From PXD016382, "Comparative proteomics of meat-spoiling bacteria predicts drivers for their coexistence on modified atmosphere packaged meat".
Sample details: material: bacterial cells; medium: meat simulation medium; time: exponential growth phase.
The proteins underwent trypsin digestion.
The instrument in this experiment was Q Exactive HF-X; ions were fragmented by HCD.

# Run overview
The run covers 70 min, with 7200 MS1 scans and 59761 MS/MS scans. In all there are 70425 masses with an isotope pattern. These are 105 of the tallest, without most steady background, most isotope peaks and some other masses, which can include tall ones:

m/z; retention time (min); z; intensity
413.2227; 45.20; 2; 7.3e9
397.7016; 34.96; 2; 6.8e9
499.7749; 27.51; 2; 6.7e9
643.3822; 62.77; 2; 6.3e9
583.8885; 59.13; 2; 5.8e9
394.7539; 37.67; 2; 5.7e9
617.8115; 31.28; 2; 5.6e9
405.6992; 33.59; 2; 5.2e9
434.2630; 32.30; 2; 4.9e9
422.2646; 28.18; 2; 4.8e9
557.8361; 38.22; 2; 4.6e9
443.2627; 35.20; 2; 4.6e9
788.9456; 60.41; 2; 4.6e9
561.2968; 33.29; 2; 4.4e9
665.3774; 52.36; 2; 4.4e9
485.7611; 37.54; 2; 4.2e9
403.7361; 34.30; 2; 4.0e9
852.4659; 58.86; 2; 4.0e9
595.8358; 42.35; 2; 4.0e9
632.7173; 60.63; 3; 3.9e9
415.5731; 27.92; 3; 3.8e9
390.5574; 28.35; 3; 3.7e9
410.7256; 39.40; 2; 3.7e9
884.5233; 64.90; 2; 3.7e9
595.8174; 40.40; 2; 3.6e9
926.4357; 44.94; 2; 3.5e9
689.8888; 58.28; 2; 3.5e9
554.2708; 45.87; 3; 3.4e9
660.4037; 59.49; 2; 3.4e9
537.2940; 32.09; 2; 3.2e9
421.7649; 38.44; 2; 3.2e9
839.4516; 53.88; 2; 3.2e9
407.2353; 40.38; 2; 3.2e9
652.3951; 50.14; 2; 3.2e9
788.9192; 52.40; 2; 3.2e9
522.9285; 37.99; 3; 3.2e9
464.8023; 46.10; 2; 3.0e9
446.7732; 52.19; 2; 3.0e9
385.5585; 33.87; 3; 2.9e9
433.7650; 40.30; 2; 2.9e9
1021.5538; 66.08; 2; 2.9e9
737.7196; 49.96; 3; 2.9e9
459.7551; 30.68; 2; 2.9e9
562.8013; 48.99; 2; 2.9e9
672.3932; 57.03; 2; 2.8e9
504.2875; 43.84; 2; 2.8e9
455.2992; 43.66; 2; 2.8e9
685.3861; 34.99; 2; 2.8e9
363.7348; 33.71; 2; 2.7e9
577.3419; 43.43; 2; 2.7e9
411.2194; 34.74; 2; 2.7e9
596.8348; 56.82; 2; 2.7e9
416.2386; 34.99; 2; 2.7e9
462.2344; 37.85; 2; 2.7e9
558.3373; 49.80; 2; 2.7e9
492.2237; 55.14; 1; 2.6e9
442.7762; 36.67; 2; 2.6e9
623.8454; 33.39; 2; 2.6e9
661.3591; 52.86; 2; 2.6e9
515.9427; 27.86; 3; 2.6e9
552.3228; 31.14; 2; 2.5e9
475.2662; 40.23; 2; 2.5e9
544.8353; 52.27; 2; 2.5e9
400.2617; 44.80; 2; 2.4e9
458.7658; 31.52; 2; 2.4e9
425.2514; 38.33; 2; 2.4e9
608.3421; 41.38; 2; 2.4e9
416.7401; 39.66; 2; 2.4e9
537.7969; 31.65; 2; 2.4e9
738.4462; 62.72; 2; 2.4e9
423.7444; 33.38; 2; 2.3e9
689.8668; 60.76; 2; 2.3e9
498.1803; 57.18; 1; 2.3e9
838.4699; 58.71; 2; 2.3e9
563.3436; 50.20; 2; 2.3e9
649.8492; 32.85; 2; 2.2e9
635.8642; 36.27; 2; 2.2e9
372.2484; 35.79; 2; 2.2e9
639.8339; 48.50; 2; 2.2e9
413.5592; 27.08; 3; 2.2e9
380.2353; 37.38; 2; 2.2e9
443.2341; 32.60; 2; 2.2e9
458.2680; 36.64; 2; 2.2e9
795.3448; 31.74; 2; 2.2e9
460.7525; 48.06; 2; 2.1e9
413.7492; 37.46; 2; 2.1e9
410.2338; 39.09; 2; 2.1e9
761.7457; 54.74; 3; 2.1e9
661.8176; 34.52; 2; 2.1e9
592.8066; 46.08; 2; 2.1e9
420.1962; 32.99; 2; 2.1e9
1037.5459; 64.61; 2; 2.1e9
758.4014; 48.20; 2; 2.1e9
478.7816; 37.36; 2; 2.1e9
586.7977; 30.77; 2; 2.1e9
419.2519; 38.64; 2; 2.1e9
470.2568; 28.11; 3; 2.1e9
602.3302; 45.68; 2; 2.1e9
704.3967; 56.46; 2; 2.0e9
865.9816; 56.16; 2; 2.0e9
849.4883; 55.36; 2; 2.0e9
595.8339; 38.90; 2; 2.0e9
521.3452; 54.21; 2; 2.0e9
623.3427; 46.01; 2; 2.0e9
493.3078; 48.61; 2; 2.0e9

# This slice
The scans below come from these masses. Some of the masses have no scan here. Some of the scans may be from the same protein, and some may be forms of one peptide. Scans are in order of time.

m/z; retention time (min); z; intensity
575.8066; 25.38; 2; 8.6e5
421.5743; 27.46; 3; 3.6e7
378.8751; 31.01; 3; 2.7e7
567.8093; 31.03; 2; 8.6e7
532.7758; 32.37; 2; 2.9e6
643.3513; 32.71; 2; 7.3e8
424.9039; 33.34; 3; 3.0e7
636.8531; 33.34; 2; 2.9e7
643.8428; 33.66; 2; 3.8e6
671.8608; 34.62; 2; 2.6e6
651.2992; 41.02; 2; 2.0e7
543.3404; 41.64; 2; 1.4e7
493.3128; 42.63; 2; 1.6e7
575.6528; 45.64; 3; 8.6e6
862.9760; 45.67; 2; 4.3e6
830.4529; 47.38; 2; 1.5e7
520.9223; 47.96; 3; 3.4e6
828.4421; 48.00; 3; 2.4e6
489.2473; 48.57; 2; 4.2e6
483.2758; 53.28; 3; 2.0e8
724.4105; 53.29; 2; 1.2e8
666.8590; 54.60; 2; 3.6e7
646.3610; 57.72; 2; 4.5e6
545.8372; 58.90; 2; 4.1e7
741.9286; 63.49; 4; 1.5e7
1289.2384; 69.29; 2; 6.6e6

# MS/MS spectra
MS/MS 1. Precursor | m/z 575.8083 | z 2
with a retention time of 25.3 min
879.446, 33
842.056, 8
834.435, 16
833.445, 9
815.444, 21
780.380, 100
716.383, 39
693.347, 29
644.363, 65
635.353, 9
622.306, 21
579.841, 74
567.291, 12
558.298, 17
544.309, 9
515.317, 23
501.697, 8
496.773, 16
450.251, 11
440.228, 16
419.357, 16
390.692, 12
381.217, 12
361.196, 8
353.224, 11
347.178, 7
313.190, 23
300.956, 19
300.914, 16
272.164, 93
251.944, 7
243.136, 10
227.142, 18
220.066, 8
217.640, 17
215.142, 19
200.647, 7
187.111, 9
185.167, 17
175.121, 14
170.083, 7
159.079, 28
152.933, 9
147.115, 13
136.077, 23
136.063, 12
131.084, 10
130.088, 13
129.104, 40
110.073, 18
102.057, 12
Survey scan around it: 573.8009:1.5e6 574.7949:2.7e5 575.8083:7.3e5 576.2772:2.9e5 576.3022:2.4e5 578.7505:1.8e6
Candidate peptides:
1) SALVSAGDM(ox)KR (prob. 99%)
Peaks accounted for:
- 175.121: y1+
- 450.251: y3+
- 622.306: y5+
- 693.347: y6+
- 347.178: y6++
- 780.380: y7+
- 390.692: y7++
- 879.446: y8+
- 440.228: y8++
- 496.773: y9++
- 159.079: b2+
- 272.164: b3+
- 716.383: y7-CH4SO+
- 815.444: y8-CH4SO+
- 353.224: b4-H2O+
- 131.084: a2+
- 567.291: precursor-NH3++

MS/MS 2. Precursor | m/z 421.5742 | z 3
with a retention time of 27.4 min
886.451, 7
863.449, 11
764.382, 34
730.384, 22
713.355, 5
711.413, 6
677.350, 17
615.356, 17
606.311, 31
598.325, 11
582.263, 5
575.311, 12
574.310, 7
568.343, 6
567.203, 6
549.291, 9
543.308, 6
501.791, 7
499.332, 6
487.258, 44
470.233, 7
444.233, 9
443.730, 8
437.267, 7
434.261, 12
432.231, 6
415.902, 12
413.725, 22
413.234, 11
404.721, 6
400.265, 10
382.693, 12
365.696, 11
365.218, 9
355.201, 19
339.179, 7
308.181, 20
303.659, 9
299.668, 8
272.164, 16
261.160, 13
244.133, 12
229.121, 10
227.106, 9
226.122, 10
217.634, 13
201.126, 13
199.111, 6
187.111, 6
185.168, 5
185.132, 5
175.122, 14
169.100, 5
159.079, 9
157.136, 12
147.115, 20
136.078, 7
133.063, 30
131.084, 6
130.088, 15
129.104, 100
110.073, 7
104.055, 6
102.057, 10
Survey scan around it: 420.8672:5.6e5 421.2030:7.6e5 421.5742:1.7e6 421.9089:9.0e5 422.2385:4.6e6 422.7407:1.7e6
Candidate peptides:
1) KSALVSAGDMKR (prob. 99%)
Peaks accounted for:
- 175.122: y1+
- 434.261: y3+
- 217.634: y3++
- 549.291: y4+
- 606.311: y5+
- 303.659: y5++
- 677.350: y6+
- 339.179: y6++
- 764.382: y7+
- 382.693: y7++
- 863.449: y8+
- 432.231: y8++
- 400.265: b4+
- 499.332: b5+
- 199.111: b2-NH3+
- 415.902: precursor-NH3+++
- 272.164: internal SAL
- 104.055: imm. M

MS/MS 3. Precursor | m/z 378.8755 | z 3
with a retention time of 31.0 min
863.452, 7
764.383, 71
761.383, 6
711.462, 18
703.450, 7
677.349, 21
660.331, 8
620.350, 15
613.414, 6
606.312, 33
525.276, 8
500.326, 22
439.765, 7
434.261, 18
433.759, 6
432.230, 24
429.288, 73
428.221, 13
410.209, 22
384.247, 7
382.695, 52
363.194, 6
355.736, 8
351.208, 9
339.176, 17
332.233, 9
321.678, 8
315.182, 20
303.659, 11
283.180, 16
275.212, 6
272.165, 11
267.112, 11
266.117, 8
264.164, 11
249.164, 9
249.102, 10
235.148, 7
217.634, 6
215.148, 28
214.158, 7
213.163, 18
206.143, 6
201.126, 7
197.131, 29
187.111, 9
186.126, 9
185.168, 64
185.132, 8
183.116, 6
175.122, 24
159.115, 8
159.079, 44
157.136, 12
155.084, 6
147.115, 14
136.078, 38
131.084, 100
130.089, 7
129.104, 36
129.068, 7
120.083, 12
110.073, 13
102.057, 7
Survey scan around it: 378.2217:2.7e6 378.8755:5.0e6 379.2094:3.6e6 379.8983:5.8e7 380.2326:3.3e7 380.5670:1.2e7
Compared with scan 1, this peptide measures about 16.00 Da lighter. The peaks in common include that scan's b2+, b3+ and y1+. Shifted by that mass, divided by the ion's charge: scan 1's y3+ to 434.261, y5+ to 606.312, y6+ to 677.349, y6++ to 339.176, y7+ to 764.383.
Candidate peptides:
1) SALVSAGDMKR (prob. 99%)
Peaks accounted for:
- 175.122: y1+
- 434.261: y3+
- 217.634: y3++
- 606.312: y5+
- 303.659: y5++
- 677.349: y6+
- 339.176: y6++
- 764.383: y7+
- 382.695: y7++
- 863.452: y8+
- 432.230: y8++
- 159.079: b2+
- 272.165: b3+
- 131.084: a2+

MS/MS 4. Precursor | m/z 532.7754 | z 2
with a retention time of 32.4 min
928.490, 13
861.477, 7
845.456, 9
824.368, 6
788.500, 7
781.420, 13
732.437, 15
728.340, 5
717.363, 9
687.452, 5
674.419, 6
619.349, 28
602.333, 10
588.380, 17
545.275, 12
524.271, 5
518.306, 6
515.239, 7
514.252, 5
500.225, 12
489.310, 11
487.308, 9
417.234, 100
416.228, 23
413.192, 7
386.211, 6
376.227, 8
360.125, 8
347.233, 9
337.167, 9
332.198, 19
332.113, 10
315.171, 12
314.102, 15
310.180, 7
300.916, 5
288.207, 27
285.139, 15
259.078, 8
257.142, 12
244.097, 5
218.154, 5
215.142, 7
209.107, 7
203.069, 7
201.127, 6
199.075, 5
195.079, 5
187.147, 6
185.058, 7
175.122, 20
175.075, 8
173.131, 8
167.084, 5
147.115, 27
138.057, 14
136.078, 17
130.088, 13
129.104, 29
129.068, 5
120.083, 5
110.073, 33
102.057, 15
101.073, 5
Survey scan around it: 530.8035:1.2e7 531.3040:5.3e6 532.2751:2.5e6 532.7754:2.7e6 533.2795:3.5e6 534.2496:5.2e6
Candidate peptides:
1) M(ox)NEEVVTVK (prob. 90%)
Peaks accounted for:
- 147.115: y1+
- 347.233: y3+
- 674.419: y6+
- 130.088: y1-NH3+
- 215.142: y4-NH3++

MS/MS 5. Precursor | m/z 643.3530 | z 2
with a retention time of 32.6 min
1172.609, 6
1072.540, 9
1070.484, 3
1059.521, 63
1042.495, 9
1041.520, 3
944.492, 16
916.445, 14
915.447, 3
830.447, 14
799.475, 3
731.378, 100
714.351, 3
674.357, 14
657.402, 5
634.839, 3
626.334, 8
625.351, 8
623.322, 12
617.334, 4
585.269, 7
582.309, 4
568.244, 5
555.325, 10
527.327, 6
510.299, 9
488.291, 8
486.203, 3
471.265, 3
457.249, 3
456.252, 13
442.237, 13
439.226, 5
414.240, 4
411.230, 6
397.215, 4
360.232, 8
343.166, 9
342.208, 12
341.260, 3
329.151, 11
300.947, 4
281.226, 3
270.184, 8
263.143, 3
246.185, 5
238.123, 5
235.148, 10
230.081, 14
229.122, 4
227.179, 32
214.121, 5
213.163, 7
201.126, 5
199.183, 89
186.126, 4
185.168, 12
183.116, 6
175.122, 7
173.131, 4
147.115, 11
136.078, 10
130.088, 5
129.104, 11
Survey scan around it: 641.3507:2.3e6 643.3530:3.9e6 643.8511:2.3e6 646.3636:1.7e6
Candidate peptides:
1) IIDNVGGEQNVK (prob. 99%)
Peaks accounted for:
- 147.115: y1+
- 246.185: y2+
- 360.232: y3+
- 488.291: y4+
- 617.334: y5+
- 674.357: y6+
- 731.378: y7+
- 830.447: y8+
- 944.492: y9+
- 1059.521: y10+
- 1172.609: y11+
- 227.179: b2+
- 342.208: b3+
- 456.252: b4+
- 555.325: b5+
- 129.104: y1-H2O+
- 130.088: y1-NH3+
- 471.265: y4-NH3+
- 714.351: y7-NH3+
- 1041.520: y10-H2O+
- 1042.495: y10-NH3+
- 439.226: b4-NH3+
- 199.183: a2+
- 527.327: a5+
- 634.839: precursor-NH3++
- 186.126: internal NV-CO
- 201.126: internal ID-CO
- 214.121: internal NV
- 229.122: internal ID
- 230.081: internal DN
- 329.151: internal DNV
- 343.166: internal IDN
- 442.237: internal IDNV

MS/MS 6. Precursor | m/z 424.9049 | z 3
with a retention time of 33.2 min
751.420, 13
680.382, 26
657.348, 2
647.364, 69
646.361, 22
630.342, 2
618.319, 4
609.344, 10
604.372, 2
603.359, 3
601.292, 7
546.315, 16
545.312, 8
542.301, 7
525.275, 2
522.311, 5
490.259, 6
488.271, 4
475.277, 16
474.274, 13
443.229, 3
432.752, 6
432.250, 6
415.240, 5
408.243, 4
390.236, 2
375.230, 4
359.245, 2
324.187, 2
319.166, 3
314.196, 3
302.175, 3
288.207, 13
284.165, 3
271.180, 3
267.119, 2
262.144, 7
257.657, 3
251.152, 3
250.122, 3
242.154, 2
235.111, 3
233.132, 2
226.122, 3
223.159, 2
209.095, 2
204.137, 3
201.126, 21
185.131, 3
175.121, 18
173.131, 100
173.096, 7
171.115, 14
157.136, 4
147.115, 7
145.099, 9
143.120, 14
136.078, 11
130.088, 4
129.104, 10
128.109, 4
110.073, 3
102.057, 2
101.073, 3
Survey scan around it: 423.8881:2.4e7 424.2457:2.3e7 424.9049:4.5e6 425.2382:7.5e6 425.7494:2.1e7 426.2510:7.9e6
Candidate peptides:
1) ANKEVLQDIDK (prob. 90%)
Peaks accounted for:
- 147.115: y1+
- 262.144: y2+
- 375.230: y3+
- 490.259: y4+
- 618.319: y5+
- 443.229: b4+
- 542.301: b5+
- 129.104: y1-H2O+
- 130.088: y1-NH3+
- 601.292: y5-NH3+
- 525.275: b5-NH3+
- 415.240: a4+
- 101.073: imm. Q
- 102.057: imm. E
Probable second peptide in the scan: VAASYALR [z=2] - b2+ 171.115, y1+ 175.121, b3+ 242.154, y2+ 288.207, y3+ 359.245, y4+ 522.311, y5+ 609.344, y6+ 680.382, y7+ 751.420

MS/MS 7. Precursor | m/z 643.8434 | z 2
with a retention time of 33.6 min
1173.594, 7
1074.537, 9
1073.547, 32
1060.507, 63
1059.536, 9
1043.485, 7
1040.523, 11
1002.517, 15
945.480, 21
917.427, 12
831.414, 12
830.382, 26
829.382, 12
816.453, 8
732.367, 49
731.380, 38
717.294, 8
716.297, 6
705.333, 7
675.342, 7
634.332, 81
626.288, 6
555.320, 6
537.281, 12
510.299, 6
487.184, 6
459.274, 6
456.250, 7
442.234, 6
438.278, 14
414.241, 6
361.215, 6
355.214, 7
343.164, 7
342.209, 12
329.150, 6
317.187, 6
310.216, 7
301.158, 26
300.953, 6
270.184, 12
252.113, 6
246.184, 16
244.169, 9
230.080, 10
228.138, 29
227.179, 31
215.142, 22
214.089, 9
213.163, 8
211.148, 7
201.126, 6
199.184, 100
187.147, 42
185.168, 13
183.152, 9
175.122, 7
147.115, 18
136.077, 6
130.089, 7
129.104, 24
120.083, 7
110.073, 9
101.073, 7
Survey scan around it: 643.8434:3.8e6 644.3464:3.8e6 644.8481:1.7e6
Against scan 5, the neutral mass is about 0.98 Da heavier. Recurring here: scan 5's b2+, b3+, b4+, b5+, y1+ and y2+. Moved by the same mass: scan 5's y3+ to 361.215, y6+ to 675.342, y7+ to 732.367, y9+ to 945.480, y10+ to 1060.507.
Candidate peptides:
1) IIDNVGGEQN(deam)VK (prob. 98%)
Peaks accounted for:
- 147.115: y1+
- 246.184: y2+
- 361.215: y3+
- 675.342: y6+
- 732.367: y7+
- 945.480: y9+
- 1060.507: y10+
- 1173.594: y11+
- 227.179: b2+
- 342.209: b3+
- 456.250: b4+
- 555.320: b5+
- 129.104: y1-H2O+
- 130.089: y1-NH3+
- 1043.485: y10-NH3+
- 199.184: a2+
- 329.150: internal DNV
- 343.164: internal IDN
- 442.234: internal IDNV
- 101.073: imm. Q

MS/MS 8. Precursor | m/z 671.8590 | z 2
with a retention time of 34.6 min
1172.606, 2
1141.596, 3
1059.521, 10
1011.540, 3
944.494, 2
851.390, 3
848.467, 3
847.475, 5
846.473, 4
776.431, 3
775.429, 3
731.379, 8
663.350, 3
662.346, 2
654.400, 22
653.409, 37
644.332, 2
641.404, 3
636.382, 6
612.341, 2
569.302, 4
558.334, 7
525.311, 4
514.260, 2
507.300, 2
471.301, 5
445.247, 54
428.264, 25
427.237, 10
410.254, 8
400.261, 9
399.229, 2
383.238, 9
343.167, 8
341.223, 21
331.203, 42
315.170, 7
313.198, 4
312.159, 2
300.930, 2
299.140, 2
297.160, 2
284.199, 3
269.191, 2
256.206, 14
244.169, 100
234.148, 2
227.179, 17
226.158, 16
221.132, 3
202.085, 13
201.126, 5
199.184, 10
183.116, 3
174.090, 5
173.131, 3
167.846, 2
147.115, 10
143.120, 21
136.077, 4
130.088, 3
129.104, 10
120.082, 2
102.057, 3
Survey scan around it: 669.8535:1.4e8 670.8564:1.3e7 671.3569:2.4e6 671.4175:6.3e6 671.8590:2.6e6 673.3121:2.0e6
Candidate peptides:
1) (cam)-IIDNVGGEQNVK (prob. 40%)
Peaks accounted for:
- 147.115: y1+
- 731.379: y7+
- 944.494: y9+
- 1059.521: y10+
- 1172.606: y11+
- 284.199: b2+
- 399.229: b3+
- 612.341: b5+
- 129.104: y1-H2O+
- 130.088: y1-NH3+
- 143.120: a1+
- 256.206: a2+
- 663.350: precursor-NH3++
- 102.057: imm. E

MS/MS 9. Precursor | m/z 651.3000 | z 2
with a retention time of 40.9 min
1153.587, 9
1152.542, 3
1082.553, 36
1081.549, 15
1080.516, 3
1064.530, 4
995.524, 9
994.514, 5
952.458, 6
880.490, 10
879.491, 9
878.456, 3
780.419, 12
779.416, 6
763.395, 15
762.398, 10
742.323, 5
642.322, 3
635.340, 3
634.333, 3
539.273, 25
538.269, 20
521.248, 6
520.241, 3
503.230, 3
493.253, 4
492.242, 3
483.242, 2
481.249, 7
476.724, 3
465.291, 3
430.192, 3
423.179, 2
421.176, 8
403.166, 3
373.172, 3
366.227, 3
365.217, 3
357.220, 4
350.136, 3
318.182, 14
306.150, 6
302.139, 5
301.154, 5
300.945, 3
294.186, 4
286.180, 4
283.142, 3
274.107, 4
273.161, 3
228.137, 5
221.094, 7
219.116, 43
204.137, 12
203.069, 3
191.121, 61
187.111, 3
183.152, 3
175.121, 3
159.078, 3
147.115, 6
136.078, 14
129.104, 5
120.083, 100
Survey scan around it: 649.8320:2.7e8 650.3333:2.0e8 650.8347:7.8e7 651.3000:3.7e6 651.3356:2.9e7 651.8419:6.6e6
Candidate peptides:
1) YGEPIYMDDAK (prob. 90%)
Peaks accounted for:
- 147.115: y1+
- 742.323: y6+
- 952.458: y8+
- 476.724: y8++
- 221.094: b2+
- 350.136: b3+
- 129.104: y1-H2O+
- 430.192: y4-H2O+
- 136.078: imm. Y
Probable second peptide in the scan: FASDVQLGYNGK [z=2] - y2+ 204.137, b2+ 219.116, b3+ 306.150, y3+ 318.182, b4+ 421.176, y4+ 481.249, b5+ 520.241, y5+ 538.269, y7+ 779.416, b11+ 1152.542

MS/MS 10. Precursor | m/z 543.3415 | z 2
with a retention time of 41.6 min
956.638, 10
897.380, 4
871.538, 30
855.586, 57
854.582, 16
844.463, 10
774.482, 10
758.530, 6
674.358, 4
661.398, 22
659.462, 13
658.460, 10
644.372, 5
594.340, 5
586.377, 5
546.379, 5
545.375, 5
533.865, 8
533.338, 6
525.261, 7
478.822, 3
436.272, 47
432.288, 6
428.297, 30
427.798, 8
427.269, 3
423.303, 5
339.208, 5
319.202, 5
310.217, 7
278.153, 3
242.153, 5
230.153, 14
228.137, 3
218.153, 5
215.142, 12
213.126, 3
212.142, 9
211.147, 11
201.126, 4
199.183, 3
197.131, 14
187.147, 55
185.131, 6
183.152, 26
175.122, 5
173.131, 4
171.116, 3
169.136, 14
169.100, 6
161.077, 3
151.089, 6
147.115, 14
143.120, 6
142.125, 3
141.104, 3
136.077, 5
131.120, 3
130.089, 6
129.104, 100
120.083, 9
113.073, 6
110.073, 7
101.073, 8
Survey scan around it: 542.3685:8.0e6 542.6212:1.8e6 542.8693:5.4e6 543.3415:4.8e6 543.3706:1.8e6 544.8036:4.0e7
Candidate peptides:
1) TIPIQTATIK (prob. 99%)
Peaks accounted for:
- 147.115: y1+
- 432.288: y4+
- 533.338: y5+
- 661.398: y6+
- 774.482: y7+
- 871.538: y8+
- 436.272: y8++
- 215.142: b2+
- 129.104: y1-H2O+
- 130.089: y1-NH3+
- 644.372: y6-NH3+
- 427.269: y8-H2O++
- 197.131: b2-H2O+
- 187.147: a2+
- 339.208: internal PIQ
- 101.073: imm. Q

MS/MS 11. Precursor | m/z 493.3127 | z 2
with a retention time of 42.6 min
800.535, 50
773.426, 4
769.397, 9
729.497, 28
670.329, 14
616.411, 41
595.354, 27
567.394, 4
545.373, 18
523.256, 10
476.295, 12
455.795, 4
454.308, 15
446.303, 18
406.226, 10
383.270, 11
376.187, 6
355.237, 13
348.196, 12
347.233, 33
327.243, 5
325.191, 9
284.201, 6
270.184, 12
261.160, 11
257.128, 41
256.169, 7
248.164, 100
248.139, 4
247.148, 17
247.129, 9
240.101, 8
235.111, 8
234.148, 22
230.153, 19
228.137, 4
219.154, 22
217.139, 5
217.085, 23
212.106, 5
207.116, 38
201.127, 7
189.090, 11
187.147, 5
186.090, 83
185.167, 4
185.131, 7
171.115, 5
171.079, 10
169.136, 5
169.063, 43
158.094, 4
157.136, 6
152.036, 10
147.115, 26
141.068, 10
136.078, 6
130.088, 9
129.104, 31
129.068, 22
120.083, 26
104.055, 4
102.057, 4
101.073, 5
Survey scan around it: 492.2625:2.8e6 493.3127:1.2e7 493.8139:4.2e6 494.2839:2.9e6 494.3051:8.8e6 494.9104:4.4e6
Candidate peptides:
1) GQALAVVISK (prob. 99%)
Peaks accounted for:
- 147.115: y1+
- 234.148: y2+
- 347.233: y3+
- 446.303: y4+
- 545.373: y5+
- 616.411: y6+
- 729.497: y7+
- 800.535: y8+
- 186.090: b2+
- 257.128: b3+
- 129.104: y1-H2O+
- 130.088: y1-NH3+
- 455.795: y9-H2O++
- 169.063: b2-NH3+
- 240.101: b3-NH3+
- 158.094: a2+
- 157.136: internal AL-CO
- 171.115: internal AV
- 185.131: internal AL
- 201.127: internal IS
- 256.169: internal ALA
- 270.184: internal AVV
- 284.201: internal LAV
- 355.237: internal ALAV
- 383.270: internal LAVV
- 101.073: imm. Q

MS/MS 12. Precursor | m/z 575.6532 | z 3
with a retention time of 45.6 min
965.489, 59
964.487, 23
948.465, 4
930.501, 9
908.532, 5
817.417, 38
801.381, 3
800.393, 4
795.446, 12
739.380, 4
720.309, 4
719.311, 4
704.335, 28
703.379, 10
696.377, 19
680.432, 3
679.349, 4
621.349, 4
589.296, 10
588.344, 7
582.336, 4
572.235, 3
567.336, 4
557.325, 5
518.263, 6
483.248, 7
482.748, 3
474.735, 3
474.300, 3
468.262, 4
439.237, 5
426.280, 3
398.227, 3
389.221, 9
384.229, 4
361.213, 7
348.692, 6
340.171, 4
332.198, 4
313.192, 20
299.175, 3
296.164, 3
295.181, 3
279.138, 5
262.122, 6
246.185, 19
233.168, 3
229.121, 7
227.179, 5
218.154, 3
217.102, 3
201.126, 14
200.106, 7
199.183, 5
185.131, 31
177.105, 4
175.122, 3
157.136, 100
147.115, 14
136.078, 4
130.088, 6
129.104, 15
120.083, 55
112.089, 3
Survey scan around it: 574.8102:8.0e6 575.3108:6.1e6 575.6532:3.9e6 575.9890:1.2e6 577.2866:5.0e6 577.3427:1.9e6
Candidate peptides:
1) DIKPQNVLIDAEGNAK (prob. 99%)
Peaks accounted for:
- 147.115: y1+
- 218.154: y2+
- 332.198: y3+
- 389.221: y4+
- 518.263: y5+
- 589.296: y6+
- 704.335: y7+
- 817.417: y8+
- 930.501: y9+
- 229.121: b2+
- 582.336: b5+
- 696.377: b6+
- 348.692: b6++
- 795.446: b7+
- 398.227: b7++
- 908.532: b8+
- 129.104: y1-H2O+
- 130.088: y1-NH3+
- 800.393: y8-NH3+
- 679.349: b6-NH3+
- 201.126: a2+
- 439.237: internal PQNV
- 468.262: internal KPQN
Probable second peptide in the scan: AIFNDNLDVK [z=2] - b2+ 185.131, y2+ 246.185, y3+ 361.213, y4+ 474.300, y5+ 588.344, y8+ 964.487

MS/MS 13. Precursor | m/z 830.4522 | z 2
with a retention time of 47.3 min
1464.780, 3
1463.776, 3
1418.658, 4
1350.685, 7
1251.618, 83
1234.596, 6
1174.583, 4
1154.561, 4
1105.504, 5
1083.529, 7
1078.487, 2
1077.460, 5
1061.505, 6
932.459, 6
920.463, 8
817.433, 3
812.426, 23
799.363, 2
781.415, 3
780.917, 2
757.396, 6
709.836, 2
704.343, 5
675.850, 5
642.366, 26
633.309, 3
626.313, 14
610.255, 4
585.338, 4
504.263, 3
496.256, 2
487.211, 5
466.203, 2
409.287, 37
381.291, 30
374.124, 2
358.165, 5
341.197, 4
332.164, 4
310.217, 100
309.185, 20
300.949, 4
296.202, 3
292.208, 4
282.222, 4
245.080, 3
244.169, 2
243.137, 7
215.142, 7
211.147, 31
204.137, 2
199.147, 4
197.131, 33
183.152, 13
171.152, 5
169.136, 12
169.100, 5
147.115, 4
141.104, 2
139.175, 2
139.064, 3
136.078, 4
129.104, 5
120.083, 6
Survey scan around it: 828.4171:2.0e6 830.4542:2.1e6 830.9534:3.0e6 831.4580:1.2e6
Candidate peptides:
1) VPIVPAYYDGPQNVK (prob. 99%)
Peaks accounted for:
- 147.115: y1+
- 585.338: y5+
- 642.366: y6+
- 757.396: y7+
- 920.463: y8+
- 1083.529: y9+
- 1154.561: y10+
- 1251.618: y11+
- 626.313: y11++
- 1350.685: y12+
- 675.850: y12++
- 1463.776: y13+
- 780.917: y14++
- 197.131: b2+
- 310.217: b3+
- 409.287: b4+
- 129.104: y1-H2O+
- 1234.596: y11-NH3+
- 292.208: b3-H2O+
- 169.136: a2+
- 282.222: a3+
- 381.291: a4+
- 141.104: internal PA-CO
- 169.100: internal PA
- 183.152: internal PI-CO
- 211.147: internal PI
- 332.164: internal PAY
- 610.255: internal PAYYD
- 136.078: imm. Y
- 781.415: y14++ M+1
- 1464.780: y13+ M+1

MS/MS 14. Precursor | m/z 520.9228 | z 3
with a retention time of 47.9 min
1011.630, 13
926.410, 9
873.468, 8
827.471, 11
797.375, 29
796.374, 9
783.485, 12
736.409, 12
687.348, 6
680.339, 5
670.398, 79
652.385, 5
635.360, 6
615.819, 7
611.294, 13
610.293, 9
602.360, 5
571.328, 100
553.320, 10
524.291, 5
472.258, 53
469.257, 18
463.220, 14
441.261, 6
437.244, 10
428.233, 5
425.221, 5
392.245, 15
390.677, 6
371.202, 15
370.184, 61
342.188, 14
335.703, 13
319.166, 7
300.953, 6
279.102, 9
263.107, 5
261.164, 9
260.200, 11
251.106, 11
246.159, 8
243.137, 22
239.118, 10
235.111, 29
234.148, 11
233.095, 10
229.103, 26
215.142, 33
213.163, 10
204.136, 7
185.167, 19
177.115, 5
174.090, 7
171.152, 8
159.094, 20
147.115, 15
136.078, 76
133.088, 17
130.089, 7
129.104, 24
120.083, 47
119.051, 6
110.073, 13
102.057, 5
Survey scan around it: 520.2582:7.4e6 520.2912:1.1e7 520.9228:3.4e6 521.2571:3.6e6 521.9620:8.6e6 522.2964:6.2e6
Candidate peptides:
1) NSEDEIHTLFEAR (prob. 90%)
Peaks accounted for:
- 246.159: y2+
- 635.360: y5+
- 736.409: y6+
- 873.468: y7+
- 615.819: y10++
- 680.339: y11++
- 428.233: y7-H2O++
- 174.090: a2+
- 102.057: imm. E
- 110.073: imm. H
- 120.083: imm. F

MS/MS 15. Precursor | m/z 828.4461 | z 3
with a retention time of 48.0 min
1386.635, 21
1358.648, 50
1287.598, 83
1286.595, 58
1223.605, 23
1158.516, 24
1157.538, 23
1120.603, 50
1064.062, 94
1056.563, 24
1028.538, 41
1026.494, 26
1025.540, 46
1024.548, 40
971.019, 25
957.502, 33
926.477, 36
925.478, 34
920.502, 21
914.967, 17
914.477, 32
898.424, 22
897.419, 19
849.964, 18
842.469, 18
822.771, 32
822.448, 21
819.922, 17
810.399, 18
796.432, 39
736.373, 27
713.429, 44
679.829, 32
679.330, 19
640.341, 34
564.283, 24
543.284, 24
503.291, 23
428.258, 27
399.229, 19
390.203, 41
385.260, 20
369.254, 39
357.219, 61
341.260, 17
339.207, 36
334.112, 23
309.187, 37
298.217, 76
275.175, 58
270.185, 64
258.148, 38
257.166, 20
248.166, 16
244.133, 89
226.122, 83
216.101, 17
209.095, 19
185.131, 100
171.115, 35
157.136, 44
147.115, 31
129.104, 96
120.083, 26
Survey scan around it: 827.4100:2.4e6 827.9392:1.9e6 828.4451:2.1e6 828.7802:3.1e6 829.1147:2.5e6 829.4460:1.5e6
Candidate peptides:
1) DKIADIEGLETNKVDEPIIDQK (prob. 99%)
Peaks accounted for:
- 147.115: y1+
- 275.175: y2+
- 390.203: y3+
- 503.291: y4+
- 713.429: y6+
- 842.469: y7+
- 957.502: y8+
- 1056.563: y9+
- 849.964: y15++
- 914.477: y16++
- 971.019: y17++
- 1028.538: y18++
- 1064.062: y19++
- 1120.603: y20++
- 244.133: b2+
- 357.219: b3+
- 428.258: b4+
- 543.284: b5+
- 129.104: y1-H2O+
- 257.166: y2-H2O+
- 258.148: y2-NH3+
- 226.122: b2-H2O+
- 339.207: b3-H2O+
- 925.478: b17-H2O++
- 822.448: precursor-H2O+++
- 822.771: precursor-NH3+++
- 157.136: internal IA-CO
- 185.131: internal IA
- 216.101: internal TN
Probable second peptide in the scan: VAVVEMQDFAGGTSSR [z=2] - b2+ 171.115, b3+ 270.185, b4+ 369.254, y6+ 564.283, y9+ 897.419

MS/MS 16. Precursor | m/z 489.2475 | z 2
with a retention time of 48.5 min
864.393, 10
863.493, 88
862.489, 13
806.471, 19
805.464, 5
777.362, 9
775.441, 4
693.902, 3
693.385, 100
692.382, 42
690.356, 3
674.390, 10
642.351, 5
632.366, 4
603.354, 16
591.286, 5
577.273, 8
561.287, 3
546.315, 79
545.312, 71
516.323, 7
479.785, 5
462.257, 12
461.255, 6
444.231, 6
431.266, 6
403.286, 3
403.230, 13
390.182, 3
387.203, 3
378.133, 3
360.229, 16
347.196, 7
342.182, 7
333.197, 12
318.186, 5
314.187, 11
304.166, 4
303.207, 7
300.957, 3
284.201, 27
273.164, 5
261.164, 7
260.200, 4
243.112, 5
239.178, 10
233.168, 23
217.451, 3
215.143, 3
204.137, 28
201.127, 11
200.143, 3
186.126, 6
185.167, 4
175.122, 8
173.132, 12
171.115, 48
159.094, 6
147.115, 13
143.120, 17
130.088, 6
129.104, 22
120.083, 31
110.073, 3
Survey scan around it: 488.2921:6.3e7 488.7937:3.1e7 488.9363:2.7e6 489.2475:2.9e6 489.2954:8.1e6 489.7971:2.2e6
Candidate peptides:
1) ISWEEWK (prob. 90%)
Peaks accounted for:
- 147.115: y1+
- 333.197: y2+
- 591.286: y4+
- 777.362: y5+
- 864.393: y6+
- 201.127: b2+
- 387.203: b3+
- 129.104: y1-H2O+
- 130.088: y1-NH3+
- 444.231: y3-H2O+
- 173.132: a2+
- 159.094: imm. W
Probable second peptide in the scan: AKFDDITASLVER [z=3] - y1+ 175.122, b2+ 200.143, y2+ 304.166, y4+ 516.323, b5+ 577.273, y5+ 603.354, y6+ 674.390, b6+ 690.356, y7+ 775.441

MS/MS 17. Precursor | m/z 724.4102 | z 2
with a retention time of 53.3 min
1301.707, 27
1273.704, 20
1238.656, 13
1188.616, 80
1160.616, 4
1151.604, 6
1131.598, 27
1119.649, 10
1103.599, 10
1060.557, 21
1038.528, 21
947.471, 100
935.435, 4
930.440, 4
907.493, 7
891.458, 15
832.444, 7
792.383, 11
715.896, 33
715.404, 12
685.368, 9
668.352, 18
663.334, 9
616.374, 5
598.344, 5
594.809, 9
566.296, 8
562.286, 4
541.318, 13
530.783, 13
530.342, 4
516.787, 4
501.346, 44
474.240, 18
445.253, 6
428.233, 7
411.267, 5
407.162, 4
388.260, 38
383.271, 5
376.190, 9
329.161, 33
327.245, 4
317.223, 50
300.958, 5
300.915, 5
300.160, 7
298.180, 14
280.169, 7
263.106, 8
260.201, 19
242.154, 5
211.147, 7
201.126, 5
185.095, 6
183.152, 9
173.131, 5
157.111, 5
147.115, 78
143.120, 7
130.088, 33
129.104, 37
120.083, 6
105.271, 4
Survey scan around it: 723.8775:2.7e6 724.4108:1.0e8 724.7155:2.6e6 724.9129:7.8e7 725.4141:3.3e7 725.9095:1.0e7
Candidate peptides:
1) RGDVLGSFDIAGIK (prob. 99%)
Peaks accounted for:
- 147.115: y1+
- 260.201: y2+
- 317.223: y3+
- 388.260: y4+
- 501.346: y5+
- 616.374: y6+
- 907.493: y9+
- 1119.649: y11+
- 329.161: b3+
- 428.233: b4+
- 541.318: b5+
- 598.344: b6+
- 685.368: b7+
- 832.444: b8+
- 947.471: b9+
- 474.240: b9++
- 1060.557: b10+
- 530.783: b10++
- 1131.598: b11+
- 566.296: b11++
- 1188.616: b12+
- 594.809: b12++
- 1301.707: b13+
- 129.104: y1-H2O+
- 130.088: y1-NH3+
- 445.253: y9-H2O++
- 1273.704: y13-H2O+
- 668.352: b7-NH3+
- 930.440: b9-NH3+
- 1103.599: a11+
- 1160.616: a12+
- 715.404: precursor-H2O++
- 715.896: precursor-NH3++
- 242.154: internal IAG
- 263.106: internal FD
- 300.160: internal DIA
- 407.162: internal GSFD
- 120.083: imm. F
Probable second peptide in the scan: LPSLFVETSVNDK [z=2] - b2+ 211.147, b3+ 298.180, y3+ 376.190, b4+ 411.267, y7+ 792.383, y8+ 891.458, y9+ 1038.528, y10+ 1151.604

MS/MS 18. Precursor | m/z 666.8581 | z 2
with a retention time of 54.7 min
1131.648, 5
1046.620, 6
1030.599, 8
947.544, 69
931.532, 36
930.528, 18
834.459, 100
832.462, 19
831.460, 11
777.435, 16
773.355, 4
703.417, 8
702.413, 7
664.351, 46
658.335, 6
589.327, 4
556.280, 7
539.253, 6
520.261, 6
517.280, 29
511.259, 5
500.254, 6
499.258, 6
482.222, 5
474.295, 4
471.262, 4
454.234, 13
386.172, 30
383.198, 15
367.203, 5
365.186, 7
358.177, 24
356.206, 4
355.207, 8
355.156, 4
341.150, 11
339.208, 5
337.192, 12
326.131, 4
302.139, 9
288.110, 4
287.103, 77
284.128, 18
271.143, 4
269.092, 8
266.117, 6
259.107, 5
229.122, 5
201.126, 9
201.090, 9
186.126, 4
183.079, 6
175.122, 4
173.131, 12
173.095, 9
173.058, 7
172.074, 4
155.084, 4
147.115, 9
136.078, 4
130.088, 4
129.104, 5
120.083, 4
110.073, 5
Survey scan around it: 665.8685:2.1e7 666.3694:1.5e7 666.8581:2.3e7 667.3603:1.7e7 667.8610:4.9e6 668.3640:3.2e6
Candidate peptides:
1) DGNVLGIFPSGTR (prob. 99%)
Peaks accounted for:
- 175.122: y1+
- 517.280: y5+
- 664.351: y6+
- 777.435: y7+
- 834.459: y8+
- 947.544: y9+
- 1046.620: y10+
- 173.058: b2+
- 287.103: b3+
- 386.172: b4+
- 499.258: b5+
- 556.280: b6+
- 500.254: y5-NH3+
- 269.092: b3-H2O+
- 539.253: b6-NH3+
- 259.107: a3+
- 358.177: a4+
- 471.262: a5+
- 172.074: internal GN
- 271.143: internal GNV
- 120.083: imm. F

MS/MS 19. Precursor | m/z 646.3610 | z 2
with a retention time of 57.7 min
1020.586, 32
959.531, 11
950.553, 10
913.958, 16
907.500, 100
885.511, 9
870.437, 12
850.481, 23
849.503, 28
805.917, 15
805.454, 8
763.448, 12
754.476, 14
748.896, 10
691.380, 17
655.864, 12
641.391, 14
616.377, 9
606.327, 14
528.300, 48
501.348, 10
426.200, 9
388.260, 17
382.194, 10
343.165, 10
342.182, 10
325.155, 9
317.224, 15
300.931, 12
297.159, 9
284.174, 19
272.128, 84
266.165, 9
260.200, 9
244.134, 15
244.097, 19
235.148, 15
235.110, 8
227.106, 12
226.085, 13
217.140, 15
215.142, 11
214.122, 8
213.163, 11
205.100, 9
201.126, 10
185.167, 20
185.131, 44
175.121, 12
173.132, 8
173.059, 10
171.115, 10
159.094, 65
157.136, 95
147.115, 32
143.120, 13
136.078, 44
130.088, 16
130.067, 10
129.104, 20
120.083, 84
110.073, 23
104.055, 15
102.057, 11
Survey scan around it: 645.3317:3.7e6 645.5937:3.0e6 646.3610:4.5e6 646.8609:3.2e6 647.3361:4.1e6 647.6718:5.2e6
Compared with scan 17, this peptide measures about 156.10 Da lighter. Recurring here: scan 17's y1+, y2+, y3+, y4+, y5+, y6+ and y9+. Shifted by that mass: scan 17's b3+ to 173.059 (b2+ here), b4+ to 272.128 (b3+ here).
Candidate peptides:
1) GDVLGSFDIAGIK (prob. 99%)
Peaks accounted for:
- 147.115: y1+
- 260.200: y2+
- 317.224: y3+
- 388.260: y4+
- 501.348: y5+
- 616.377: y6+
- 763.448: y7+
- 850.481: y8+
- 907.500: y9+
- 1020.586: y10+
- 173.059: b2+
- 272.128: b3+
- 129.104: y1-H2O+
- 130.088: y1-NH3+
- 244.134: a3+
- 120.083: imm. F

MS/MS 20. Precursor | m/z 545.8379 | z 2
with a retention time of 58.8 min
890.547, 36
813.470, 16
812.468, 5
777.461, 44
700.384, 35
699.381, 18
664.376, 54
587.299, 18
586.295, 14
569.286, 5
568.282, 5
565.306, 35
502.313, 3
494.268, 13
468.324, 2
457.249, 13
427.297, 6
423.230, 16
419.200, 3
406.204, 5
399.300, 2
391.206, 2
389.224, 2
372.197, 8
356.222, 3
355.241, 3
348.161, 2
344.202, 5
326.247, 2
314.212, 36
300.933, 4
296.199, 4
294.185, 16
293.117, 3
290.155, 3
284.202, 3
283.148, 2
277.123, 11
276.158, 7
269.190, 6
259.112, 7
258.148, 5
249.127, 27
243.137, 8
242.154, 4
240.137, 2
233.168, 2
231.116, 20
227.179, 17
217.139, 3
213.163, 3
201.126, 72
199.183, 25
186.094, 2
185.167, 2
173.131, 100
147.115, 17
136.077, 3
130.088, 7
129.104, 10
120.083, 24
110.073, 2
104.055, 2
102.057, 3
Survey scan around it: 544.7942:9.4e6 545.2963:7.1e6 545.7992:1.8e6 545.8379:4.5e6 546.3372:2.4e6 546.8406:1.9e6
Candidate peptides:
1) SLLLVAAFEK (prob. 99%)
Peaks accounted for:
- 147.115: y1+
- 276.158: y2+
- 423.230: y3+
- 494.268: y4+
- 565.306: y5+
- 664.376: y6+
- 777.461: y7+
- 890.547: y8+
- 201.126: b2+
- 314.212: b3+
- 427.297: b4+
- 129.104: y1-H2O+
- 130.088: y1-NH3+
- 258.148: y2-H2O+
- 406.204: y3-NH3+
- 296.199: b3-H2O+
- 173.131: a2+
- 399.300: a4+
- 185.167: internal LV-CO
- 199.183: internal LL-CO
- 213.163: internal LV
- 227.179: internal LL
- 242.154: internal VAA
- 249.127: internal FE-CO
- 259.112: internal FE-H2O
- 277.123: internal FE
- 284.202: internal LVA
- 290.155: internal AAF
- 326.247: internal LLV
- 348.161: internal AFE
- 355.241: internal LVAA
- 389.224: internal VAAF
- 419.200: internal AAFE
- 102.057: imm. E
- 120.083: imm. F

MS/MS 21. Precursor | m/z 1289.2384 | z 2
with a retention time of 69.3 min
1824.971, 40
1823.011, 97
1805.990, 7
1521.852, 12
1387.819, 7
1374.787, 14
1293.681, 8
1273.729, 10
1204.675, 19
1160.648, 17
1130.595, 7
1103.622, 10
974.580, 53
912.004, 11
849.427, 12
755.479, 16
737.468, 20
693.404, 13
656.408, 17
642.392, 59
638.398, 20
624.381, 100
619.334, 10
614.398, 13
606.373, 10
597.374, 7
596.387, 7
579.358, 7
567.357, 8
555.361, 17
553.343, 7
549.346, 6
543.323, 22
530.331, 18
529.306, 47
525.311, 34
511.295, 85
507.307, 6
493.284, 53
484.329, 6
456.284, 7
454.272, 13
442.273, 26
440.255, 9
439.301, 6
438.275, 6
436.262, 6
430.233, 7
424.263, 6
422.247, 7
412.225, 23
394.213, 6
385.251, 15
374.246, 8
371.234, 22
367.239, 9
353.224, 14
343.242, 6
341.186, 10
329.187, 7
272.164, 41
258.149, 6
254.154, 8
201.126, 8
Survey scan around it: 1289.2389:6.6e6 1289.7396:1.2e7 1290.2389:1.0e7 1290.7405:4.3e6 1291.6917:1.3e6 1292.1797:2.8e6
Candidate peptides:
1) SIAVSALIPGFFGITEPALYGVNLK (prob. 98%)
Peaks accounted for:
- 374.246: y3+
- 693.404: y6+
- 974.580: y9+
- 1103.622: y10+
- 1204.675: y11+
- 1374.787: y13+
- 1521.852: y14+
- 1823.011: y17+
- 912.004: y17++
- 201.126: b2+
- 272.164: b3+
- 371.234: b4+
- 529.306: b6+
- 642.392: b7+
- 755.479: b8+
- 456.284: y4-NH3+
- 1805.990: y17-NH3+
- 254.154: b3-H2O+
- 353.224: b4-H2O+
- 440.255: b5-H2O+
- 511.295: b6-H2O+
- 624.381: b7-H2O+
- 737.468: b8-H2O+
- 614.398: a7+
- 258.149: internal AVS
- 329.187: internal AVSA
- 385.251: internal SALI
- 619.334: internal PGFFGI

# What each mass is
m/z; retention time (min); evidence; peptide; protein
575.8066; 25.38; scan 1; SALVSAGDM(ox)KR; rpmI
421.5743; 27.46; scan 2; KSALVSAGDMKR; rpmI
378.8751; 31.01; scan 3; SALVSAGDMKR; rpmI
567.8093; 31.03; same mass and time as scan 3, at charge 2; SALVSAGDMKR; rpmI
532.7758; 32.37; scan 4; M(ox)NEEVVTVK; PTS beta-glucoside transporter subunit EIIBCA (A0A1D2LFM2)
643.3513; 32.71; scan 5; IIDNVGGEQNVK; PTS beta-glucoside transporter subunit EIIBCA (A0A1D2LFM2)
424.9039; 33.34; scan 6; ANKEVLQDIDK; PTS beta-glucoside transporter subunit EIIBCA (A0A1D2LFM2)
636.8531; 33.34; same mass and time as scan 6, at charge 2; ANKEVLQDIDK; PTS beta-glucoside transporter subunit EIIBCA (A0A1D2LFM2)
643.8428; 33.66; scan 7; IIDNVGGEQN(deam)VK; PTS beta-glucoside transporter subunit EIIBCA (A0A1D2LFM2)
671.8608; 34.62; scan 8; (cam)-IIDNVGGEQNVK (only a guess); PTS beta-glucoside transporter subunit EIIBCA (A0A1D2LFM2), if the peptide is right
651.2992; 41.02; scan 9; YGEPIYMDDAK; plsC
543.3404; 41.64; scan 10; TIPIQTATIK; prkC
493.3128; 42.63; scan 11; GQALAVVISK; prkC
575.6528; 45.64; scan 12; DIKPQNVLIDAEGNAK; prkC
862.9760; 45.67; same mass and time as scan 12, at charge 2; DIKPQNVLIDAEGNAK; prkC
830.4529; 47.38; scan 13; VPIVPAYYDGPQNVK; plsC
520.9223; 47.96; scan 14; NSEDEIHTLFEAR; aroK
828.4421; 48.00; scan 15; DKIADIEGLETNKVDEPIIDQK; prkC
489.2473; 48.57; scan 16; ISWEEWK; aroK
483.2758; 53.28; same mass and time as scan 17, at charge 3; RGDVLGSFDIAGIK; PTS beta-glucoside transporter subunit EIIBCA (A0A1D2LFM2)
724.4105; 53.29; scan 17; RGDVLGSFDIAGIK; PTS beta-glucoside transporter subunit EIIBCA (A0A1D2LFM2)
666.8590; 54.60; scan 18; DGNVLGIFPSGTR; plsC
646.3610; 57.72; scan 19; GDVLGSFDIAGIK; PTS beta-glucoside transporter subunit EIIBCA (A0A1D2LFM2)
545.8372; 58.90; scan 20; SLLLVAAFEK; plsC
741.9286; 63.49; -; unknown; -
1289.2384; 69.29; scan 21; SIAVSALIPGFFGITEPALYGVNLK; PTS beta-glucoside transporter subunit EIIBCA (A0A1D2LFM2)

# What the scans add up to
- Scans 1, 2 and 3: 2 peptides of Large ribosomal subunit protein bL35 (rpmI, A0A1D2KL98). These scans cover residues 46-57 of its 66 residues.
- Scans 4, 5, 6, 7, 17, 19 and 21: 6 peptides of PTS beta-glucoside transporter subunit EIIBCA (CNY62_04810, A0A1D2LFM2). These scans cover residues 12-23, 42-52, 352-376, 569-582 and 614-622 of its 622 residues. Scan 8 may belong here too.
- Scans 9, 13, 18 and 20: 4 peptides of 1-acyl-sn-glycerol-3-phosphate acyltransferase (plsC, A0A1D2KTF0). These scans cover residues 103-115, 135-149, 161-171 and 180-189 of its 201 residues.
- Scans 10, 11, 12 and 15: 4 peptides of Serine/threonine-protein kinase PrkC (prkC, A0A2X0QPT4). These scans cover residues 134-149, 293-324 and 555-564 of its 672 residues.
- Scans 14 and 16: 2 peptides of Shikimate kinase (aroK, A0A1D2KQ33). These scans cover residues 107-113 and 129-141 of its 169 residues.